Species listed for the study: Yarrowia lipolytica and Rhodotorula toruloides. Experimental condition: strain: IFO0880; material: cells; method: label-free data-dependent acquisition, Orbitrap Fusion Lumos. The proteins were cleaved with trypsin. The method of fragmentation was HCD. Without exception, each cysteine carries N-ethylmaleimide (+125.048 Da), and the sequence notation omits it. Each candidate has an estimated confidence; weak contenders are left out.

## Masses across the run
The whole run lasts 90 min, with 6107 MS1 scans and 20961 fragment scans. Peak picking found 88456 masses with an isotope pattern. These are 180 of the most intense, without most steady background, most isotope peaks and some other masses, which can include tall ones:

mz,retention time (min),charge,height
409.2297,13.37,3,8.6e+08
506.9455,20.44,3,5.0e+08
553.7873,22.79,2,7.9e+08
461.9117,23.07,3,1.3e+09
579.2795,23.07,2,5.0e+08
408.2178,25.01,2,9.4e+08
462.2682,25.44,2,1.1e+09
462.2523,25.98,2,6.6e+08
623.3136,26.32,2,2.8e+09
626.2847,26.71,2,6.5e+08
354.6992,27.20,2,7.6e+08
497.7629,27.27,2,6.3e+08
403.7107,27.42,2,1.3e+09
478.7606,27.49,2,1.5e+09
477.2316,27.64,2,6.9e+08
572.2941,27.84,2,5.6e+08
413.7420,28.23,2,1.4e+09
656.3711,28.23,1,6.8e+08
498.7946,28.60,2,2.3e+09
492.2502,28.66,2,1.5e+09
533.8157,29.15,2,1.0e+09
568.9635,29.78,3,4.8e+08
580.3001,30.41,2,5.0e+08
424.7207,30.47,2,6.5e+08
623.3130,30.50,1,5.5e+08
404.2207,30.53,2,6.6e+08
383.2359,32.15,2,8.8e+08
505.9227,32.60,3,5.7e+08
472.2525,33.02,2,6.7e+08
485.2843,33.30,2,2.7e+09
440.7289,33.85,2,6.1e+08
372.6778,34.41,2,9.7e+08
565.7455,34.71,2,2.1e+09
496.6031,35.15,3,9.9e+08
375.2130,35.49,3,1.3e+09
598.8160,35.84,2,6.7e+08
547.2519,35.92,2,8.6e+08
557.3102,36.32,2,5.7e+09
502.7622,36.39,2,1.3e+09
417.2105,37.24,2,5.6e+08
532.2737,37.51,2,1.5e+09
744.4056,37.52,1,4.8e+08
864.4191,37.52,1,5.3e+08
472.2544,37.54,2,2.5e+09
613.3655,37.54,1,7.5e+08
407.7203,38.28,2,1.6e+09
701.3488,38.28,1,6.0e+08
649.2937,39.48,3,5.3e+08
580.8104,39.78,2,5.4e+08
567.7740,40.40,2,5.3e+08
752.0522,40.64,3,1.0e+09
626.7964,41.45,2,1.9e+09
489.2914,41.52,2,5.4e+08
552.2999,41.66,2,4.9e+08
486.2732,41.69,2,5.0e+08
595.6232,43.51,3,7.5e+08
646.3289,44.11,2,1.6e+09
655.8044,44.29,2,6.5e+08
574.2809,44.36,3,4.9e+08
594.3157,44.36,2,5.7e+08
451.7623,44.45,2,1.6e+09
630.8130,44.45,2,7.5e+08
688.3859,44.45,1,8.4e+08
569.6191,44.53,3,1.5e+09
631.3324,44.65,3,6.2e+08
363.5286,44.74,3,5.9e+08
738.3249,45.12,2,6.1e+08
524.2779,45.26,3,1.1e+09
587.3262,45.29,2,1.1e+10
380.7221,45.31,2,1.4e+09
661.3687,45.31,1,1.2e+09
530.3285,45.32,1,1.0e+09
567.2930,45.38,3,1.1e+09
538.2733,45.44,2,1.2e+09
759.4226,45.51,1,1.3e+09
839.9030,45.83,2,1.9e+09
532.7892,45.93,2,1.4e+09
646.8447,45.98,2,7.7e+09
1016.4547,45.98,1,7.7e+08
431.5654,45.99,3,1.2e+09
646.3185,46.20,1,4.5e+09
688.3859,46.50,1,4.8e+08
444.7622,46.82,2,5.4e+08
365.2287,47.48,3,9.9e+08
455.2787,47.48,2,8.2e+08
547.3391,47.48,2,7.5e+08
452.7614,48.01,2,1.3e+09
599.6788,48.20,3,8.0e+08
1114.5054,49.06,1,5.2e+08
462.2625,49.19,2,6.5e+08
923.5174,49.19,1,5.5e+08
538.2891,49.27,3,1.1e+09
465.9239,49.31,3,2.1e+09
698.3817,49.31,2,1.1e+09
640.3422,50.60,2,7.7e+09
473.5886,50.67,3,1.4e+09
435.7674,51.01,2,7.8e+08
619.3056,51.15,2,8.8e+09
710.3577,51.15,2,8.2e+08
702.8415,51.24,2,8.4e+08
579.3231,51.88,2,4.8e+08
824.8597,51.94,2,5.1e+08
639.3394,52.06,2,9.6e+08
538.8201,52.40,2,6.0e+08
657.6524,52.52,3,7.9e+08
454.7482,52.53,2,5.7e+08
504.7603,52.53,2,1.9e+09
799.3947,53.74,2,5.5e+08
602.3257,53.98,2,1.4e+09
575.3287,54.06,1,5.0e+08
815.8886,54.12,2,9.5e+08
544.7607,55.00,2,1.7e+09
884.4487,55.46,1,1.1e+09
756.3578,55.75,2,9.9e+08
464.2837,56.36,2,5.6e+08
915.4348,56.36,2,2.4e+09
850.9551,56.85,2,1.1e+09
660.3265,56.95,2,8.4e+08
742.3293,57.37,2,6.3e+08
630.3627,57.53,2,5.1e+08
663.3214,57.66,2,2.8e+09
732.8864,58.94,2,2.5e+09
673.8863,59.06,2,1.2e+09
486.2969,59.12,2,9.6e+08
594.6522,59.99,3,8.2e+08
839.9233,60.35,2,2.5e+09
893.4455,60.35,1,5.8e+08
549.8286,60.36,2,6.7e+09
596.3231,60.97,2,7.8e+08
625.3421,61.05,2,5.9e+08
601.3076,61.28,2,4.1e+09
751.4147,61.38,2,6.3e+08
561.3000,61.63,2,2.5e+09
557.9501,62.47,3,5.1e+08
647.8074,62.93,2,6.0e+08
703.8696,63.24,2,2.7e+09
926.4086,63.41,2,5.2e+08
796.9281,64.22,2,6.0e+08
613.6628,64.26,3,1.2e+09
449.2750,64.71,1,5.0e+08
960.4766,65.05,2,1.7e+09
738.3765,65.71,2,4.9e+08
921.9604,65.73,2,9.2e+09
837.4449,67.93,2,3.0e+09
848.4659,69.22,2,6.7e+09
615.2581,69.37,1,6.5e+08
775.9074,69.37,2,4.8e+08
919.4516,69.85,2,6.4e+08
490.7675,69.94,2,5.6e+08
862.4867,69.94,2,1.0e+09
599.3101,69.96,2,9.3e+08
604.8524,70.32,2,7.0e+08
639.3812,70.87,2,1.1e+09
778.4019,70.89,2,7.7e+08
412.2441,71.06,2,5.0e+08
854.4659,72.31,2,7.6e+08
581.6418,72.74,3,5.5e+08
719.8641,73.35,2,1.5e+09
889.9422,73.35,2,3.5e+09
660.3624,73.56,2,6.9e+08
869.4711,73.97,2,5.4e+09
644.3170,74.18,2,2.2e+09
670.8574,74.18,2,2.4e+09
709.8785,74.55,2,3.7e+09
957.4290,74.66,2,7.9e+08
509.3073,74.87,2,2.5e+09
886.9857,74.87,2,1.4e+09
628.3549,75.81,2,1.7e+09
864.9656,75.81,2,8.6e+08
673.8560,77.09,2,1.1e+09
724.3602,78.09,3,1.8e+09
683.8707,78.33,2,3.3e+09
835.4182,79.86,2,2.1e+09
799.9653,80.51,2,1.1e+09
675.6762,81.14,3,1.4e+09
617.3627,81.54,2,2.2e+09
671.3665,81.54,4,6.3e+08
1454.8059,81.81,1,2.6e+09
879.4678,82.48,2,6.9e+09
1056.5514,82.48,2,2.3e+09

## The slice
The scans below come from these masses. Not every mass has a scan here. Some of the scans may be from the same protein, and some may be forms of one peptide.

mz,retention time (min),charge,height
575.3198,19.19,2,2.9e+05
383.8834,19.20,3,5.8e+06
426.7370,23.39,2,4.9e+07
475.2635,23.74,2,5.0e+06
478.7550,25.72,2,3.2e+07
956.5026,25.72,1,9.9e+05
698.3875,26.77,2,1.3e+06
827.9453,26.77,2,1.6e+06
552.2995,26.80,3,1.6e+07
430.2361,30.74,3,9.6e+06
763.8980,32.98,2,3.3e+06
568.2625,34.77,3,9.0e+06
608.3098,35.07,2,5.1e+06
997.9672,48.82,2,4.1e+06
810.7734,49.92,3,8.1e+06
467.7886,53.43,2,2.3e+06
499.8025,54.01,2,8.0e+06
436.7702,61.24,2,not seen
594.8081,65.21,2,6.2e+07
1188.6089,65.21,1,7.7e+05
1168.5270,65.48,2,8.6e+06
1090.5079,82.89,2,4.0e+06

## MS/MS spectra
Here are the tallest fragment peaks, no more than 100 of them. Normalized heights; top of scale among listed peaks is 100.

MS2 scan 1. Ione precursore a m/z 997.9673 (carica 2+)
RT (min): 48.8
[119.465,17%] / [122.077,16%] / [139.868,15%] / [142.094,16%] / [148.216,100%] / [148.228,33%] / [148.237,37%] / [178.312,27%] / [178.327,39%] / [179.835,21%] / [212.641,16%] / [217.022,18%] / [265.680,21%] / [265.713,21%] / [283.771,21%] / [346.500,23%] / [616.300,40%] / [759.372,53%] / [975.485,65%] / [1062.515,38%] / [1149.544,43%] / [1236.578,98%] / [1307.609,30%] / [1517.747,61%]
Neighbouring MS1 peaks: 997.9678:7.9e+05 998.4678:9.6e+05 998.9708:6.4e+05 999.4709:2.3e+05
Proposed sequence: SSTSDPLASSSPYVTDQPR (0.90)
Peak labels:
- 616.300: y5
- 759.372: y14^2+
- 975.485: y8
- 1062.515: y9
- 1149.544: y10
- 1236.578: y11
- 1307.609: y12
- 1517.747: y14

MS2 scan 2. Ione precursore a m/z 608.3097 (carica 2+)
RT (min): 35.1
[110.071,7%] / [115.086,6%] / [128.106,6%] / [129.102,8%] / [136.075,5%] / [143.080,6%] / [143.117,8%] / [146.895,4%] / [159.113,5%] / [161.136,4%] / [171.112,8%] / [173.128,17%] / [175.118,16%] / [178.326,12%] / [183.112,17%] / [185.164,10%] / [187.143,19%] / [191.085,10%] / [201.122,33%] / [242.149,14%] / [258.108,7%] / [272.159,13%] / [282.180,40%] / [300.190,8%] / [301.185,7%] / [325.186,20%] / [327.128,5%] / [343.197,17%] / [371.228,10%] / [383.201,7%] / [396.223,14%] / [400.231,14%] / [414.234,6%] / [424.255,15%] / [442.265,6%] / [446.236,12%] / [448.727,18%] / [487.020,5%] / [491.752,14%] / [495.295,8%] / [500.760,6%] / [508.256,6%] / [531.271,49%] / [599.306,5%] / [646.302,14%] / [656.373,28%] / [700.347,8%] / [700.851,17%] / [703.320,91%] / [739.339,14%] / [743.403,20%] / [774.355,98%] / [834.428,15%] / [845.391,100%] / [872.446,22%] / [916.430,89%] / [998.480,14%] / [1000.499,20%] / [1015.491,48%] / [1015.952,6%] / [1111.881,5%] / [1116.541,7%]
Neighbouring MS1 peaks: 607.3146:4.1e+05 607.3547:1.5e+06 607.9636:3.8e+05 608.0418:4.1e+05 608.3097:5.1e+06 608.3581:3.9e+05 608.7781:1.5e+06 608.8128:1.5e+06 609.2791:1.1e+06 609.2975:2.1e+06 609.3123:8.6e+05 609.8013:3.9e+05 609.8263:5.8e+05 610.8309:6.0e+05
Proposed sequence: VTVAAAGDMPQR (0.99)
Peak labels:
- 115.086: int. AA-28
- 143.080: int. AA
- 143.117: int. VA-28
- 171.112: int. VA
- 173.128: a2
- 175.118: y1
- 183.112: b2-18
- 201.122: b2
- 242.149: int. VAA
- 272.159: int. TVA
- 282.180: b3-18
- 300.190: b3
- 343.197: int. TVAA
- 371.228: b4
- 383.201: y3-17
- 400.231: y3
- 424.255: b5-18
- 442.265: b5
- 495.295: b6-18
- 508.256: y10^2+
- 531.271: y4
- 599.306: precursor-18^2+
- 646.302: y5
- 703.320: y6
- 774.355: y7
- 845.391: y8
- 916.430: y9
- 998.480: y10-17
- 1015.491: y10
- 1116.541: y11

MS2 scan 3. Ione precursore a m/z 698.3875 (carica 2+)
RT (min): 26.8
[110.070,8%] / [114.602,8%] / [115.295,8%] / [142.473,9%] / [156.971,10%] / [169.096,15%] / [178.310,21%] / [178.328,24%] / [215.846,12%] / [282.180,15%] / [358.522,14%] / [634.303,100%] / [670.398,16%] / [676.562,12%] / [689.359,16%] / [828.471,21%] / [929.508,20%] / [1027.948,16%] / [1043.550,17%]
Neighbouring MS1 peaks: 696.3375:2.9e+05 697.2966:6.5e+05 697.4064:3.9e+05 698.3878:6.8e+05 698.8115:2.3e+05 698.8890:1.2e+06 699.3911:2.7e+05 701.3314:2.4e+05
Proposed sequence: PALANTSAAGAPARK (0.90)
Peak labels:
- 169.096: b2
- 282.180: b3
- 670.398: y7
- 828.471: y9
- 929.508: y10
- 1043.550: y11

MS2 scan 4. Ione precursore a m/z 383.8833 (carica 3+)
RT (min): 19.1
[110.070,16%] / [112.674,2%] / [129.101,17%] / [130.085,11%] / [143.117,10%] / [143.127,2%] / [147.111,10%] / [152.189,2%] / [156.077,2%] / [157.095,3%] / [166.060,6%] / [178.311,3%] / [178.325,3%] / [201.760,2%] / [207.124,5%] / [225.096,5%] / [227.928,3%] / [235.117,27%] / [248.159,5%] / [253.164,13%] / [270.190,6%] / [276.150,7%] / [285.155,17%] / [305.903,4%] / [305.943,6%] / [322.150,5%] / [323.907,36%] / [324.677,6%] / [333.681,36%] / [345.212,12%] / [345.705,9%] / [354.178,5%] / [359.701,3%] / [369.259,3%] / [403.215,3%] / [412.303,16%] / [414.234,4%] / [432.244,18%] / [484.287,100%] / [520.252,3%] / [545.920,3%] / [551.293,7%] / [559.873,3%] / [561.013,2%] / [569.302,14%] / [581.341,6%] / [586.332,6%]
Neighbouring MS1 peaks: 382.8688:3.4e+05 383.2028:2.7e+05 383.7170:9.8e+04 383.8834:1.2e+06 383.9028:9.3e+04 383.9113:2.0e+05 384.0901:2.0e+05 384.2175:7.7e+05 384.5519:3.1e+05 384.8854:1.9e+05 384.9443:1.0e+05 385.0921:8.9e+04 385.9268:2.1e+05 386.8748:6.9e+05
Proposed sequence: IRVDPHSPTK (0.99)
Peak labels:
- 110.070: H immonium
- 129.101: y1-18
- 130.085: y1-17
- 147.111: y1
- 207.124: int. PH-28
- 225.096: int. HS
- 235.117: int. PH
- 248.159: y2
- 253.164: b2-17
- 270.190: b2
- 276.150: y5-18^2+
- 285.155: y5^2+
- 322.150: int. PHS
- 324.677: y6-18^2+
- 333.681: y6^2+
- 345.212: y3
- 359.701: b6^2+
- 369.259: b3
- 403.215: b7^2+
- 414.234: y4-18
- 432.244: y4
- 484.287: b4
- 520.252: int. PHSPT
- 551.293: y5-18
- 569.302: y5
- 581.341: b5

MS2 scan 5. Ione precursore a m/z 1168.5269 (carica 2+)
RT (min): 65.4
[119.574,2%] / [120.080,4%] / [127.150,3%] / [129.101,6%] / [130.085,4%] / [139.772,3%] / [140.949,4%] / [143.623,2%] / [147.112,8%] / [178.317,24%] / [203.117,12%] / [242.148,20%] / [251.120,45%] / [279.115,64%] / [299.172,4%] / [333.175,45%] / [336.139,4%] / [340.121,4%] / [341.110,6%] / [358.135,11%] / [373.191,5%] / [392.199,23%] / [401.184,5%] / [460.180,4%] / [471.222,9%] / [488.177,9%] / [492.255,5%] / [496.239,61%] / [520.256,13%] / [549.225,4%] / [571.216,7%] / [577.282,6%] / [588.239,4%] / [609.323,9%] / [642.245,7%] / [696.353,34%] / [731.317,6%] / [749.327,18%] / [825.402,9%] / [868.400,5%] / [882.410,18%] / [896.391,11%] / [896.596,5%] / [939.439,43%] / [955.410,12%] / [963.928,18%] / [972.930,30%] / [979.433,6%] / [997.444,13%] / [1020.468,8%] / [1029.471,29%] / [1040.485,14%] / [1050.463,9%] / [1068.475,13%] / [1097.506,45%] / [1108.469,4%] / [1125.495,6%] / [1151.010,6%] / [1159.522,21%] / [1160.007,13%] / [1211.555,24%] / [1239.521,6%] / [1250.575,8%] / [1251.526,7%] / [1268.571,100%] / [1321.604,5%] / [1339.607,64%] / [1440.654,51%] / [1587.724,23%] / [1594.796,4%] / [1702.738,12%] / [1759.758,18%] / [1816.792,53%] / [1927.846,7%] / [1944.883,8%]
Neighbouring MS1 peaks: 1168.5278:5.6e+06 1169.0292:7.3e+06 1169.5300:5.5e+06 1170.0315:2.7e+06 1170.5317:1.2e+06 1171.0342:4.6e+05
Proposed sequence: FMIQGGDFTAGNGTGGESIYGEK (0.99)
Peak labels:
- 120.080: F immonium
- 129.101: y1-18
- 130.085: y1-17
- 147.112: y1
- 242.148: int. IQ
- 251.120: a2
- 279.115: b2
- 299.172: int. IQG
- 333.175: y3
- 358.135: int. QGGD
- 373.191: int. MIQ
- 392.199: b3
- 496.239: y4
- 520.256: b4
- 577.282: b5
- 609.323: y5
- 696.353: y6
- 731.317: b7-18
- 749.327: b7
- 825.402: y7
- 868.400: a8
- 882.410: y8
- 896.391: b8
- 939.439: y9
- 963.928: y20-18^2+
- 972.930: y20^2+
- 979.433: b9-18
- 997.444: b9
- 1020.468: y21-18^2+
- 1029.471: y21^2+
- 1040.485: y10
- 1050.463: b10-18
- 1068.475: b10
- 1097.506: y11
- 1108.469: b11-17
- 1125.495: b11
- 1159.522: precursor-18^2+
- 1160.007: precursor-17^2+
- 1211.555: y12
- 1268.571: y13
- 1321.604: y14-18
- 1339.607: y14
- 1440.654: y15
- 1587.724: y16
- 1702.738: y17
- 1759.758: y18
- 1816.792: y19

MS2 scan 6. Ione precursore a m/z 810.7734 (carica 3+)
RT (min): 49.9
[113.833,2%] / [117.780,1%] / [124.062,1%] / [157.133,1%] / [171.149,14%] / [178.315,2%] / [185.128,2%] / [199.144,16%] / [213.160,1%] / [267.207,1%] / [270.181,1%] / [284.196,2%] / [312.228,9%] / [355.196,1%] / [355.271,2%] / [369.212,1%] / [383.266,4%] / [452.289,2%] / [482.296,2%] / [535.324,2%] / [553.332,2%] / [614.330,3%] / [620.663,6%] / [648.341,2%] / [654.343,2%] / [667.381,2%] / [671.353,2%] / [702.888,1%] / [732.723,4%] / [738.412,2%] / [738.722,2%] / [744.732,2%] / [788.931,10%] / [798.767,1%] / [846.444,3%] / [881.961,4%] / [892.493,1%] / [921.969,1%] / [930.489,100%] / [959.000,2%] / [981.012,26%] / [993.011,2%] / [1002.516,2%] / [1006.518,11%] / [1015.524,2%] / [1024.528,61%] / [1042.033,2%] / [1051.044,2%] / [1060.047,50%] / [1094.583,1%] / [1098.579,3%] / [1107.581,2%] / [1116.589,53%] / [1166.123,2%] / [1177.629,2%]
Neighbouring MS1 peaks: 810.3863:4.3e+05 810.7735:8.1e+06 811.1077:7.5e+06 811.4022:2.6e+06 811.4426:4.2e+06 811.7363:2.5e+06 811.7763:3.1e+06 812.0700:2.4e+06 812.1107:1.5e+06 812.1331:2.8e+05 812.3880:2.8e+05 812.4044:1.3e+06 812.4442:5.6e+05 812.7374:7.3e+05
Proposed sequence: VVLASTPADTAARPSTPQPLNAPR (0.99)
Peak labels:
- 157.133: int. LA-28
- 171.149: a2
- 185.128: int. LA
- 199.144: b2
- 213.160: int. VL
- 284.196: int. VLA
- 312.228: b3
- 355.271: a4
- 383.266: b4
- 452.289: b5-18
- 553.332: b6-18
- 702.888: y13^2+
- 738.412: y14^2+
- 744.732: y22^3+
- 788.931: y15^2+
- 846.444: y16^2+
- 881.961: y17^2+
- 892.493: y8
- 921.969: y18-17^2+
- 930.489: y18^2+
- 981.012: y19^2+
- 1015.524: y20-18^2+
- 1024.528: y20^2+
- 1051.044: y21-18^2+
- 1060.047: y21^2+
- 1107.581: y22-18^2+
- 1116.589: y22^2+
- 1166.123: y23^2+
- 1177.629: y11

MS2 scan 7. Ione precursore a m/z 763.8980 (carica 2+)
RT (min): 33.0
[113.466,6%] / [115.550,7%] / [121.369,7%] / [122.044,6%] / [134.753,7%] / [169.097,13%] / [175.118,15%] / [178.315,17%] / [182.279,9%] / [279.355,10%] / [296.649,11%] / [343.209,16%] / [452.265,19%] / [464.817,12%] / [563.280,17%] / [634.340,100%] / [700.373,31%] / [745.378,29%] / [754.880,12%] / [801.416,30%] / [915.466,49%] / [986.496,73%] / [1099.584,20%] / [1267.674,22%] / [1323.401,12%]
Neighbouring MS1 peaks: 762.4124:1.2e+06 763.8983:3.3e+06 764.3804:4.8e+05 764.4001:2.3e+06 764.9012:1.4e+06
Proposed sequence: TASPALANTSAAGAPAR (0.99)
Peak labels:
- 169.097: int. PA
- 175.118: y1
- 343.209: y3
- 634.340: y14^2+
- 700.373: y8
- 754.880: precursor-18^2+
- 801.416: y9
- 915.466: y10
- 986.496: y11
- 1099.584: y12
- 1267.674: y14

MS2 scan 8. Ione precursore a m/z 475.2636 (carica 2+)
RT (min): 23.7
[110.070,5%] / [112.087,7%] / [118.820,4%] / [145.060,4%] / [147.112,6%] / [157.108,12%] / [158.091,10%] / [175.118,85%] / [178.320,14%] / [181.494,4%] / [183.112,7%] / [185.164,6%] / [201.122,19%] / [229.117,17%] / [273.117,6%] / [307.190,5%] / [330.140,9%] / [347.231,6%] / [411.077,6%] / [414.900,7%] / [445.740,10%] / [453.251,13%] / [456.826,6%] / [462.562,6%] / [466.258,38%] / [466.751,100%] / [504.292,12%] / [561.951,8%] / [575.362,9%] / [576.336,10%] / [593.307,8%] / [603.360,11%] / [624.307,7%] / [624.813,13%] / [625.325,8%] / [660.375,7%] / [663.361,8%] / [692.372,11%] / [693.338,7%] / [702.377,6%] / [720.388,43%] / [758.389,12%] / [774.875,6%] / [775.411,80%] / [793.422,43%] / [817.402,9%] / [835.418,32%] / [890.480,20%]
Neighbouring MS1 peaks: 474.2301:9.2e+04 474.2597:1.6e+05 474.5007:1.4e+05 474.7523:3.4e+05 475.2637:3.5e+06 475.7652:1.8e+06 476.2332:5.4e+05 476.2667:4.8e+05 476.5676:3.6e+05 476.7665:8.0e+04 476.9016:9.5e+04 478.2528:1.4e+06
Proposed sequence: RTVFVGDR (0.99)
Peak labels:
- 112.087: R-17 immonium
- 157.108: y1-18
- 158.091: y1-17
- 175.118: y1
- 183.112: int. TV-18
- 201.122: int. TV
- 273.117: y2-17
- 330.140: y3-17
- 466.258: precursor-18^2+
- 466.751: precursor-17^2+
- 504.292: b4
- 575.362: a5
- 593.307: y5
- 603.360: b5
- 660.375: b6
- 692.372: y6
- 758.389: b7-17
- 775.411: b7
- 793.422: y7

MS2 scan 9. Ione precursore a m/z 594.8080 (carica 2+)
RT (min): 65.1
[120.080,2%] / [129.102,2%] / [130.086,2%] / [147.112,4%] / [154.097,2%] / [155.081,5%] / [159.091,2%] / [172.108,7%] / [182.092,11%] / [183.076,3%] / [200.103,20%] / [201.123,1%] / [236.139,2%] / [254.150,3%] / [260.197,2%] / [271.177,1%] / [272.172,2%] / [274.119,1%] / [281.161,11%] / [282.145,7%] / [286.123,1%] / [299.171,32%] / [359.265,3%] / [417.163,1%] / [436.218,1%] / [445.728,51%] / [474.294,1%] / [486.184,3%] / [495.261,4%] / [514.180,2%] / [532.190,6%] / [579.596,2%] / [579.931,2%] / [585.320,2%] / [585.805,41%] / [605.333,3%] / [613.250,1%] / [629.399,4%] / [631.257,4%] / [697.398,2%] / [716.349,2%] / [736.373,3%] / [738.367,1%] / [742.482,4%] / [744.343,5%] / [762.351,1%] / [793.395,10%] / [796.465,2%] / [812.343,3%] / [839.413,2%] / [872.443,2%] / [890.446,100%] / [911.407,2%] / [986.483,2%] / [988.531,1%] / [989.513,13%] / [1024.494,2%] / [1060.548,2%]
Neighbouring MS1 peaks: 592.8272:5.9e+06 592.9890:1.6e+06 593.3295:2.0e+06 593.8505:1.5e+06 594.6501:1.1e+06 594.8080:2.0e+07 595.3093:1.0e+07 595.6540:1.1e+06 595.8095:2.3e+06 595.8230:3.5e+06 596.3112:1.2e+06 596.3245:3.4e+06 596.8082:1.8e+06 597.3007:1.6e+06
Proposed sequence: QAVPGMMDVLK (0.99)
Peak labels:
- 129.102: y1-18
- 130.086: y1-17
- 147.112: y1
- 155.081: int. PG
- 172.108: a2
- 182.092: b2-18
- 183.076: b2-17
- 200.103: b2
- 254.150: int. VPG
- 260.197: y2
- 271.177: a3
- 281.161: b3-18
- 282.145: b3-17
- 286.123: int. PGM
- 299.171: b3
- 359.265: y3
- 417.163: int. PGMM
- 436.218: b5-17
- 445.728: y8^2+
- 474.294: y4
- 495.261: y9^2+
- 532.190: int. PGMMD
- 585.805: precursor-18^2+
- 605.333: y5
- 631.257: int. PGMMDV
- 736.373: y6
- 793.395: y7
- 812.343: b8-18
- 872.443: y8-18
- 890.446: y8
- 911.407: b9-18
- 989.513: y9
- 1024.494: b10-18
- 1060.548: y10

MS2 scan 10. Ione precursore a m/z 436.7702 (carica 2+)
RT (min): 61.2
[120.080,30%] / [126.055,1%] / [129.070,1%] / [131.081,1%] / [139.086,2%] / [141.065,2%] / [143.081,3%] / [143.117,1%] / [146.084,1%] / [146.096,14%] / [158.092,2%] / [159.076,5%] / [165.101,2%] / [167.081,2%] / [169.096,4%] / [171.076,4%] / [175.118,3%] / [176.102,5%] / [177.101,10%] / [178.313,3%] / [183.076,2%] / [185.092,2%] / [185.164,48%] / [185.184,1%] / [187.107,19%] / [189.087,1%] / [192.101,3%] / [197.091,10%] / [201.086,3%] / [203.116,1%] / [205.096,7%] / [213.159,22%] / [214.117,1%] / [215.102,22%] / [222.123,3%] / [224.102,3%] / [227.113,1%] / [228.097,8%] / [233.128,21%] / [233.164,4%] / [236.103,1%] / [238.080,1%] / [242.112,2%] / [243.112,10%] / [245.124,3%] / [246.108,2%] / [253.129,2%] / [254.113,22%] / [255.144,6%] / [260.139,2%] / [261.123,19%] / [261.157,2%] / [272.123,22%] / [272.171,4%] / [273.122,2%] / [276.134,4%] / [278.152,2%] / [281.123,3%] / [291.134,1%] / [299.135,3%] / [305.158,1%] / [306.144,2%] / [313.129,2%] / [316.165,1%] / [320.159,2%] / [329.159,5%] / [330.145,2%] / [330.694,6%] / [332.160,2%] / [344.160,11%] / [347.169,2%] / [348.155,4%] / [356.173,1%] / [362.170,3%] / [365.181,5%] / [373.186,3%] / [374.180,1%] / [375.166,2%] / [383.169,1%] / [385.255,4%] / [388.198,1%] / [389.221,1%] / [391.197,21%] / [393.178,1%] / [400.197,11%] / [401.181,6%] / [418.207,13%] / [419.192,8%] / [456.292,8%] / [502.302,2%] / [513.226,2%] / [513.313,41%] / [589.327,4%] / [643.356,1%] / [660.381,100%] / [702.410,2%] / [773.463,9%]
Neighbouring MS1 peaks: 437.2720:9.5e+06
Proposed sequence: VLFGALPR (0.99)
Peak labels:
- 120.080: F immonium
- 158.092: y1-17
- 175.118: y1
- 177.101: int. FG-28
- 185.164: a2
- 205.096: int. FG
- 213.159: b2
- 233.164: int. LF-28
- 255.144: y2-17
- 261.157: int. LF
- 272.171: y2
- 276.134: int. FGA
- 330.694: y6^2+
- 385.255: y3
- 456.292: y4
- 513.313: y5
- 643.356: y6-17
- 660.381: y6
- 773.463: y7

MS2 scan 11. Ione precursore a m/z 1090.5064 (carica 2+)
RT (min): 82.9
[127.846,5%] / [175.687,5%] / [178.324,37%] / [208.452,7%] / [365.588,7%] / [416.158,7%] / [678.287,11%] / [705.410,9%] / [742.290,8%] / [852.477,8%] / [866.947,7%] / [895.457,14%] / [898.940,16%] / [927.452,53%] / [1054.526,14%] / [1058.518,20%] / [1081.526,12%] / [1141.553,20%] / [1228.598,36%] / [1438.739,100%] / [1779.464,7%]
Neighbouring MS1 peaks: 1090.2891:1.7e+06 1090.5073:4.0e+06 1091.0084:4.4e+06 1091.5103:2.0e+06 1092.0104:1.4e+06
Proposed sequence: YYGPNM[Oxidation]PISSSDFFGNVLR (0.90)
Peak labels:
- 678.287: b6-64
- 705.410: y6
- 742.290: b6
- 852.477: y7
- 866.947: y16-64^2+
- 895.457: y17-64^2+
- 898.940: y16^2+
- 927.452: y17^2+
- 1058.518: precursor-64^2+
- 1228.598: y11
- 1438.739: y13

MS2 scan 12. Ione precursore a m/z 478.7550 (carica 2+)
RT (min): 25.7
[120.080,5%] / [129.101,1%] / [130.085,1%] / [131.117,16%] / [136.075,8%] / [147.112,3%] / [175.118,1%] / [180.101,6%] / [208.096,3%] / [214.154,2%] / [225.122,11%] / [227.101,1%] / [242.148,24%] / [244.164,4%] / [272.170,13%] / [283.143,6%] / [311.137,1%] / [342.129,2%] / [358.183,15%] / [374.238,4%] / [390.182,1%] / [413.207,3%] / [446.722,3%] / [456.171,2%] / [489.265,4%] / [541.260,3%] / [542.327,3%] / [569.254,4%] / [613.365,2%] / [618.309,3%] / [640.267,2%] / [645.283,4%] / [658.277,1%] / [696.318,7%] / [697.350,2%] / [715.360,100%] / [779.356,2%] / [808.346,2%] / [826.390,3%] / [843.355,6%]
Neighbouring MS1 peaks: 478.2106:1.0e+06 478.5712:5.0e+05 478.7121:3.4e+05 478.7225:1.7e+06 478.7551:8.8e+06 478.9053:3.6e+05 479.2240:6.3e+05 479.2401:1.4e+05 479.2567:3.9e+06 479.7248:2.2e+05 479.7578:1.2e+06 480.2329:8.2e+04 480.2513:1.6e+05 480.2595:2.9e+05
Proposed sequence: LQPEDGGIK (0.99)
Peak labels:
- 129.101: y1-18
- 130.085: y1-17
- 147.112: y1
- 214.154: a2
- 225.122: b2-17
- 227.101: int. PE
- 242.148: b2
- 342.129: int. PED
- 358.183: y7^2+
- 374.238: y4
- 413.207: y8-18^2+
- 456.171: int. PEDGG
- 489.265: y5
- 569.254: int. PEDGGI
- 618.309: y6
- 697.350: y7-18
- 715.360: y7
- 826.390: y8-17

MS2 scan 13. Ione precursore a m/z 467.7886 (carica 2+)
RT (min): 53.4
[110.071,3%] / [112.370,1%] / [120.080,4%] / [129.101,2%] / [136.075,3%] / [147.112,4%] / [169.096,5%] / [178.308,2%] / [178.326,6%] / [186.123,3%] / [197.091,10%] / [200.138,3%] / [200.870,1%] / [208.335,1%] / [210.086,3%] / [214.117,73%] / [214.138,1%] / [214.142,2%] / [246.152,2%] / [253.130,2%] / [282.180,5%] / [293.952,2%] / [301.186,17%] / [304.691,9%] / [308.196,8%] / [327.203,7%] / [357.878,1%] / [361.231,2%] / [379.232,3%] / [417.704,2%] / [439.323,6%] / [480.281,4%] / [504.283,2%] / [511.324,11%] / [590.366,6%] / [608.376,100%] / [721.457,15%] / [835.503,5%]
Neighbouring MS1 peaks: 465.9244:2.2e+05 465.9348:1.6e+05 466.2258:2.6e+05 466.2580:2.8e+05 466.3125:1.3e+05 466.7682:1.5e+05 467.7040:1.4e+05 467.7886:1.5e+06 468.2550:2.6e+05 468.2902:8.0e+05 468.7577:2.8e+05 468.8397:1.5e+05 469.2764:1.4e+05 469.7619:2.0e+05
Proposed sequence: VNIPPLPGK (0.99)
Peak labels:
- 129.101: y1-18
- 147.112: y1
- 186.123: a2
- 197.091: b2-17
- 214.117: b2
- 301.186: y3
- 304.691: y6^2+
- 308.196: int. IPP
- 327.203: b3
- 361.231: y7^2+
- 504.283: b5-17
- 511.324: y5
- 608.376: y6
- 721.457: y7
- 835.503: y8

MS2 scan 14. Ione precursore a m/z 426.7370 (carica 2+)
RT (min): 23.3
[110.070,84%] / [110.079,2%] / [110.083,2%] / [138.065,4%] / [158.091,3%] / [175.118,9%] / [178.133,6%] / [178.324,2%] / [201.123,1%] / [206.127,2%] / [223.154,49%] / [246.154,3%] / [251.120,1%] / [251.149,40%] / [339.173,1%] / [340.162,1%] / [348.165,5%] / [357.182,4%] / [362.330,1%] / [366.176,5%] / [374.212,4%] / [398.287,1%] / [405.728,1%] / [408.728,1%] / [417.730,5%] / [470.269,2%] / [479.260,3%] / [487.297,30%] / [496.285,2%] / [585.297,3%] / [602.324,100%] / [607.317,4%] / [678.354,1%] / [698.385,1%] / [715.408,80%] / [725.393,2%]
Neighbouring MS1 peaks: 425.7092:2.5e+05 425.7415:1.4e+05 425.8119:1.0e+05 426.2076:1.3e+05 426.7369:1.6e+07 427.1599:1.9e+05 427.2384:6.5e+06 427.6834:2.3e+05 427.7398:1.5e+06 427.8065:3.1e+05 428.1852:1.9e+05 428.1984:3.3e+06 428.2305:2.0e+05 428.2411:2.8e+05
Proposed sequence: HLDLQAR (0.99)
Peak labels:
- 110.070: H immonium
- 158.091: y1-17
- 175.118: y1
- 223.154: a2
- 246.154: y2
- 251.149: b2
- 348.165: b3-18
- 357.182: y3-17
- 366.176: b3
- 374.212: y3
- 417.730: precursor-18^2+
- 470.269: y4-17
- 479.260: b4
- 487.297: y4
- 585.297: y5-17
- 602.324: y5
- 607.317: b5
- 678.354: b6
- 698.385: y6-17
- 715.408: y6

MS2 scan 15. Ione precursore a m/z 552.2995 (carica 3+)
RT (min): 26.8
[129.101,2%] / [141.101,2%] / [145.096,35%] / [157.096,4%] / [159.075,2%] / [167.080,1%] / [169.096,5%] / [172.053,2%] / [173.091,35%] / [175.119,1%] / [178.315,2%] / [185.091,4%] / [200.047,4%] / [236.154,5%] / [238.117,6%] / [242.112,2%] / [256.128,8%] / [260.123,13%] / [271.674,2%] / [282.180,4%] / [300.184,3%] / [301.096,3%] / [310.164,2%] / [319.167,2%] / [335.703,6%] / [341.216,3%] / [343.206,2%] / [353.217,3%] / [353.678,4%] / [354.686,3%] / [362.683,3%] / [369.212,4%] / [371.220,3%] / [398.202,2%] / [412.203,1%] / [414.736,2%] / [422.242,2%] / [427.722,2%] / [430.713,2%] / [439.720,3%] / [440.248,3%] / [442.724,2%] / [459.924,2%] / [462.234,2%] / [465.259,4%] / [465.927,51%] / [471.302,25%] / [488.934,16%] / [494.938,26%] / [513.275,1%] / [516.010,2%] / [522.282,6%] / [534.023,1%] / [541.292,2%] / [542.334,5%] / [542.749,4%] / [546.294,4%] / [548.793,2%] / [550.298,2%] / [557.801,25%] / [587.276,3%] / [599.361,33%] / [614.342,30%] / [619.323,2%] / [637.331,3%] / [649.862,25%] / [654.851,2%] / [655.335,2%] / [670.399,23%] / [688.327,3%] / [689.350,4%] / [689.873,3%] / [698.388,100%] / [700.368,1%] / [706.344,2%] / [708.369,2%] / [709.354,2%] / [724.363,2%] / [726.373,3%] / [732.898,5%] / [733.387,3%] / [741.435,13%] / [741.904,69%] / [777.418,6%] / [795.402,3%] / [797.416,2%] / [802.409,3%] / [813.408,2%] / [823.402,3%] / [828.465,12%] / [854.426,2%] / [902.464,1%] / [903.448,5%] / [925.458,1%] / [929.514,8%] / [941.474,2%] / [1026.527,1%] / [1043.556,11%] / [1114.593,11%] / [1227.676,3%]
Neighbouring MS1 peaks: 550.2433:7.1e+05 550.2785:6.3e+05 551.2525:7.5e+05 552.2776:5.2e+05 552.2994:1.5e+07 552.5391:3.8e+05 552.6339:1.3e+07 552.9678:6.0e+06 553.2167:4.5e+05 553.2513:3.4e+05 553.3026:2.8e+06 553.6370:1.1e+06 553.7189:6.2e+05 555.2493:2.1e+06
Against scan 7, this peptide measures about 128.10 Da heavier. Shifted by that mass: that scan's y3 to 471.302 (y4 here), y8 to 828.465 (y9 here), y9 to 929.514 (y10 here), y10 to 1043.556 (y11 here), y11 to 1114.593 (y12 here).
Proposed sequence: TASPALANTSAAGAPARK (0.99)
Peak labels:
- 129.101: y1-18
- 141.101: int. PA-28
- 145.096: a2
- 157.096: int. SP-28
- 159.075: int. AS
- 167.080: int. SP-18
- 169.096: int. PA
- 173.091: b2
- 185.091: int. SP
- 236.154: y4^2+
- 238.117: int. ASP-18
- 242.112: b3-18
- 256.128: int. ASP
- 260.123: b3
- 271.674: y5^2+
- 282.180: int. PAL
- 300.184: y6^2+
- 335.703: y7^2+
- 353.217: int. PALA
- 369.212: int. SPAL
- 371.220: y8^2+
- 414.736: y9^2+
- 465.259: y10^2+
- 465.927: y15^3+
- 471.302: y4
- 494.938: y16^3+
- 513.275: y11-18^2+
- 522.282: y11^2+
- 541.292: b6
- 542.334: y5
- 546.294: precursor-18^3+
- 548.793: y12-18^2+
- 557.801: y12^2+
- 599.361: y6
- 614.342: y13^2+
- 649.862: y14^2+
- 670.399: y7
- 689.873: y15-17^2+
- 698.388: y15^2+
- 708.369: b8-18
- 709.354: b8-17
- 726.373: b8
- 732.898: y16-18^2+
- 733.387: y16-17^2+
- 741.435: y8
- 741.904: y16^2+
- 777.418: y17^2+
- 828.465: y9
- 929.514: y10
- 1026.527: y11-17
- 1043.556: y11
- 1114.593: y12
- 1227.676: y13

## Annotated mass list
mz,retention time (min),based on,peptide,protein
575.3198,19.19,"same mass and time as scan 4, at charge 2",IRVDPHSPTK,"BY PROTMAP: gi|472586600|gb|EMS24119.1| endothelin-converting enzyme, metalloendopeptidase [Rhodosporidium toruloides NP11] gi|647398005|emb|CDR41541.1| RHTO0S06e02828g1_1 [Rhodosporidium toruloides] (A0A0K3CFK0)"
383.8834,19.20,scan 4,IRVDPHSPTK,"BY PROTMAP: gi|472586600|gb|EMS24119.1| endothelin-converting enzyme, metalloendopeptidase [Rhodosporidium toruloides NP11] gi|647398005|emb|CDR41541.1| RHTO0S06e02828g1_1 [Rhodosporidium toruloides] (A0A0K3CFK0)"
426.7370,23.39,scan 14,HLDLQAR,peptidylprolyl isomerase (A0A0K3C6W1)
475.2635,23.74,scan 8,RTVFVGDR,RHTO0S13e03070g1_1 (A0A061BAE0)
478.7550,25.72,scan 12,LQPEDGGIK,peptidylprolyl isomerase (A0A0K3C6W1)
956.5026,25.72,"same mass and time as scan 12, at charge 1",LQPEDGGIK,peptidylprolyl isomerase (A0A0K3C6W1)
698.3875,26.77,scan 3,PALANTSAAGAPARK,Anticodon-binding domain-domain containing protein (A0A0K3CPV4)
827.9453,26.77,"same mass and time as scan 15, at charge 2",TASPALANTSAAGAPARK,Anticodon-binding domain-domain containing protein (A0A0K3CPV4)
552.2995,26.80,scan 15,TASPALANTSAAGAPARK,Anticodon-binding domain-domain containing protein (A0A0K3CPV4)
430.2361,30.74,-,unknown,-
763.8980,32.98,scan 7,TASPALANTSAAGAPAR,Anticodon-binding domain-domain containing protein (A0A0K3CPV4)
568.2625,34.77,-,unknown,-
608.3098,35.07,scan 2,VTVAAAGDMPQR,Anticodon-binding domain-domain containing protein (A0A0K3CPV4)
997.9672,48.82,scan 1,SSTSDPLASSSPYVTDQPR,Sorting nexin-3 (A0A061BKW6)
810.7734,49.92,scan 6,VVLASTPADTAARPSTPQPLNAPR,Anticodon-binding domain-domain containing protein (A0A0K3CPV4)
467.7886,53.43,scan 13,VNIPPLPGK,Sorting nexin-3 (A0A061BKW6)
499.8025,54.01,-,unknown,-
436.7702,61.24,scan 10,VLFGALPR,RHTO0S13e03070g1_1 (A0A061BAE0)
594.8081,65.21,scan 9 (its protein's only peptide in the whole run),QAVPGMMDVLK,3-beta hydroxysteroid dehydrogenase/isomerase family-domain containing protein (A0A2T0AIC1) (rests on one peptide)
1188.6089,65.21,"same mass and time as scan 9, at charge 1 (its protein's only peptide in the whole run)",QAVPGMMDVLK,3-beta hydroxysteroid dehydrogenase/isomerase family-domain containing protein (A0A2T0AIC1) (rests on one peptide)
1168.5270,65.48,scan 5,FMIQGGDFTAGNGTGGESIYGEK,peptidylprolyl isomerase (A0A0K3C6W1)
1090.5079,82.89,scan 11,YYGPNM[Oxidation]PISSSDFFGNVLR,"BY PROTMAP: gi|472586600|gb|EMS24119.1| endothelin-converting enzyme, metalloendopeptidase [Rhodosporidium toruloides NP11] gi|647398005|emb|CDR41541.1| RHTO0S06e02828g1_1 [Rhodosporidium toruloides] (A0A0K3CFK0)"

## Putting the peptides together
- Scans 1 and 13: 2 peptides of Sorting nexin-3 (RHTO0S_18e03158g, A0A061BKW6). These scans cover residues 42-60 and 180-188 of its 241 residues.
- Scans 2, 3, 6, 7 and 15: 5 peptides of Anticodon-binding domain-domain containing protein (FGENESH: predicted gene_9.423, A0A0K3CPV4). These scans cover residues 5-22, 53-64 and 78-101 of its 239 residues.
- Scans 4 and 11: 2 peptides of BY PROTMAP: gi|472586600|gb|EMS24119.1| endothelin-converting enzyme, metalloendopeptidase [Rhodosporidium toruloides NP11] gi|647398005|emb|CDR41541.1| RHTO0S06e02828g1_1 [Rhodosporidium toruloides] (FGENESH: predicted gene_3.298, A0A0K3CFK0). These scans cover residues 614-632 and 834-843 of its 879 residues.
- Scans 5, 12 and 14: 3 peptides of peptidylprolyl isomerase (FGENESH: predicted gene_1.61, A0A0K3C6W1). These scans cover residues 67-89, 241-247 and 340-348 of its 374 residues.
- Scans 8 and 10: 2 peptides of RHTO0S13e03070g1_1 (RHTO0S_13e03070g, A0A061BAE0). These scans cover residues 228-235 and 263-270 of its 328 residues.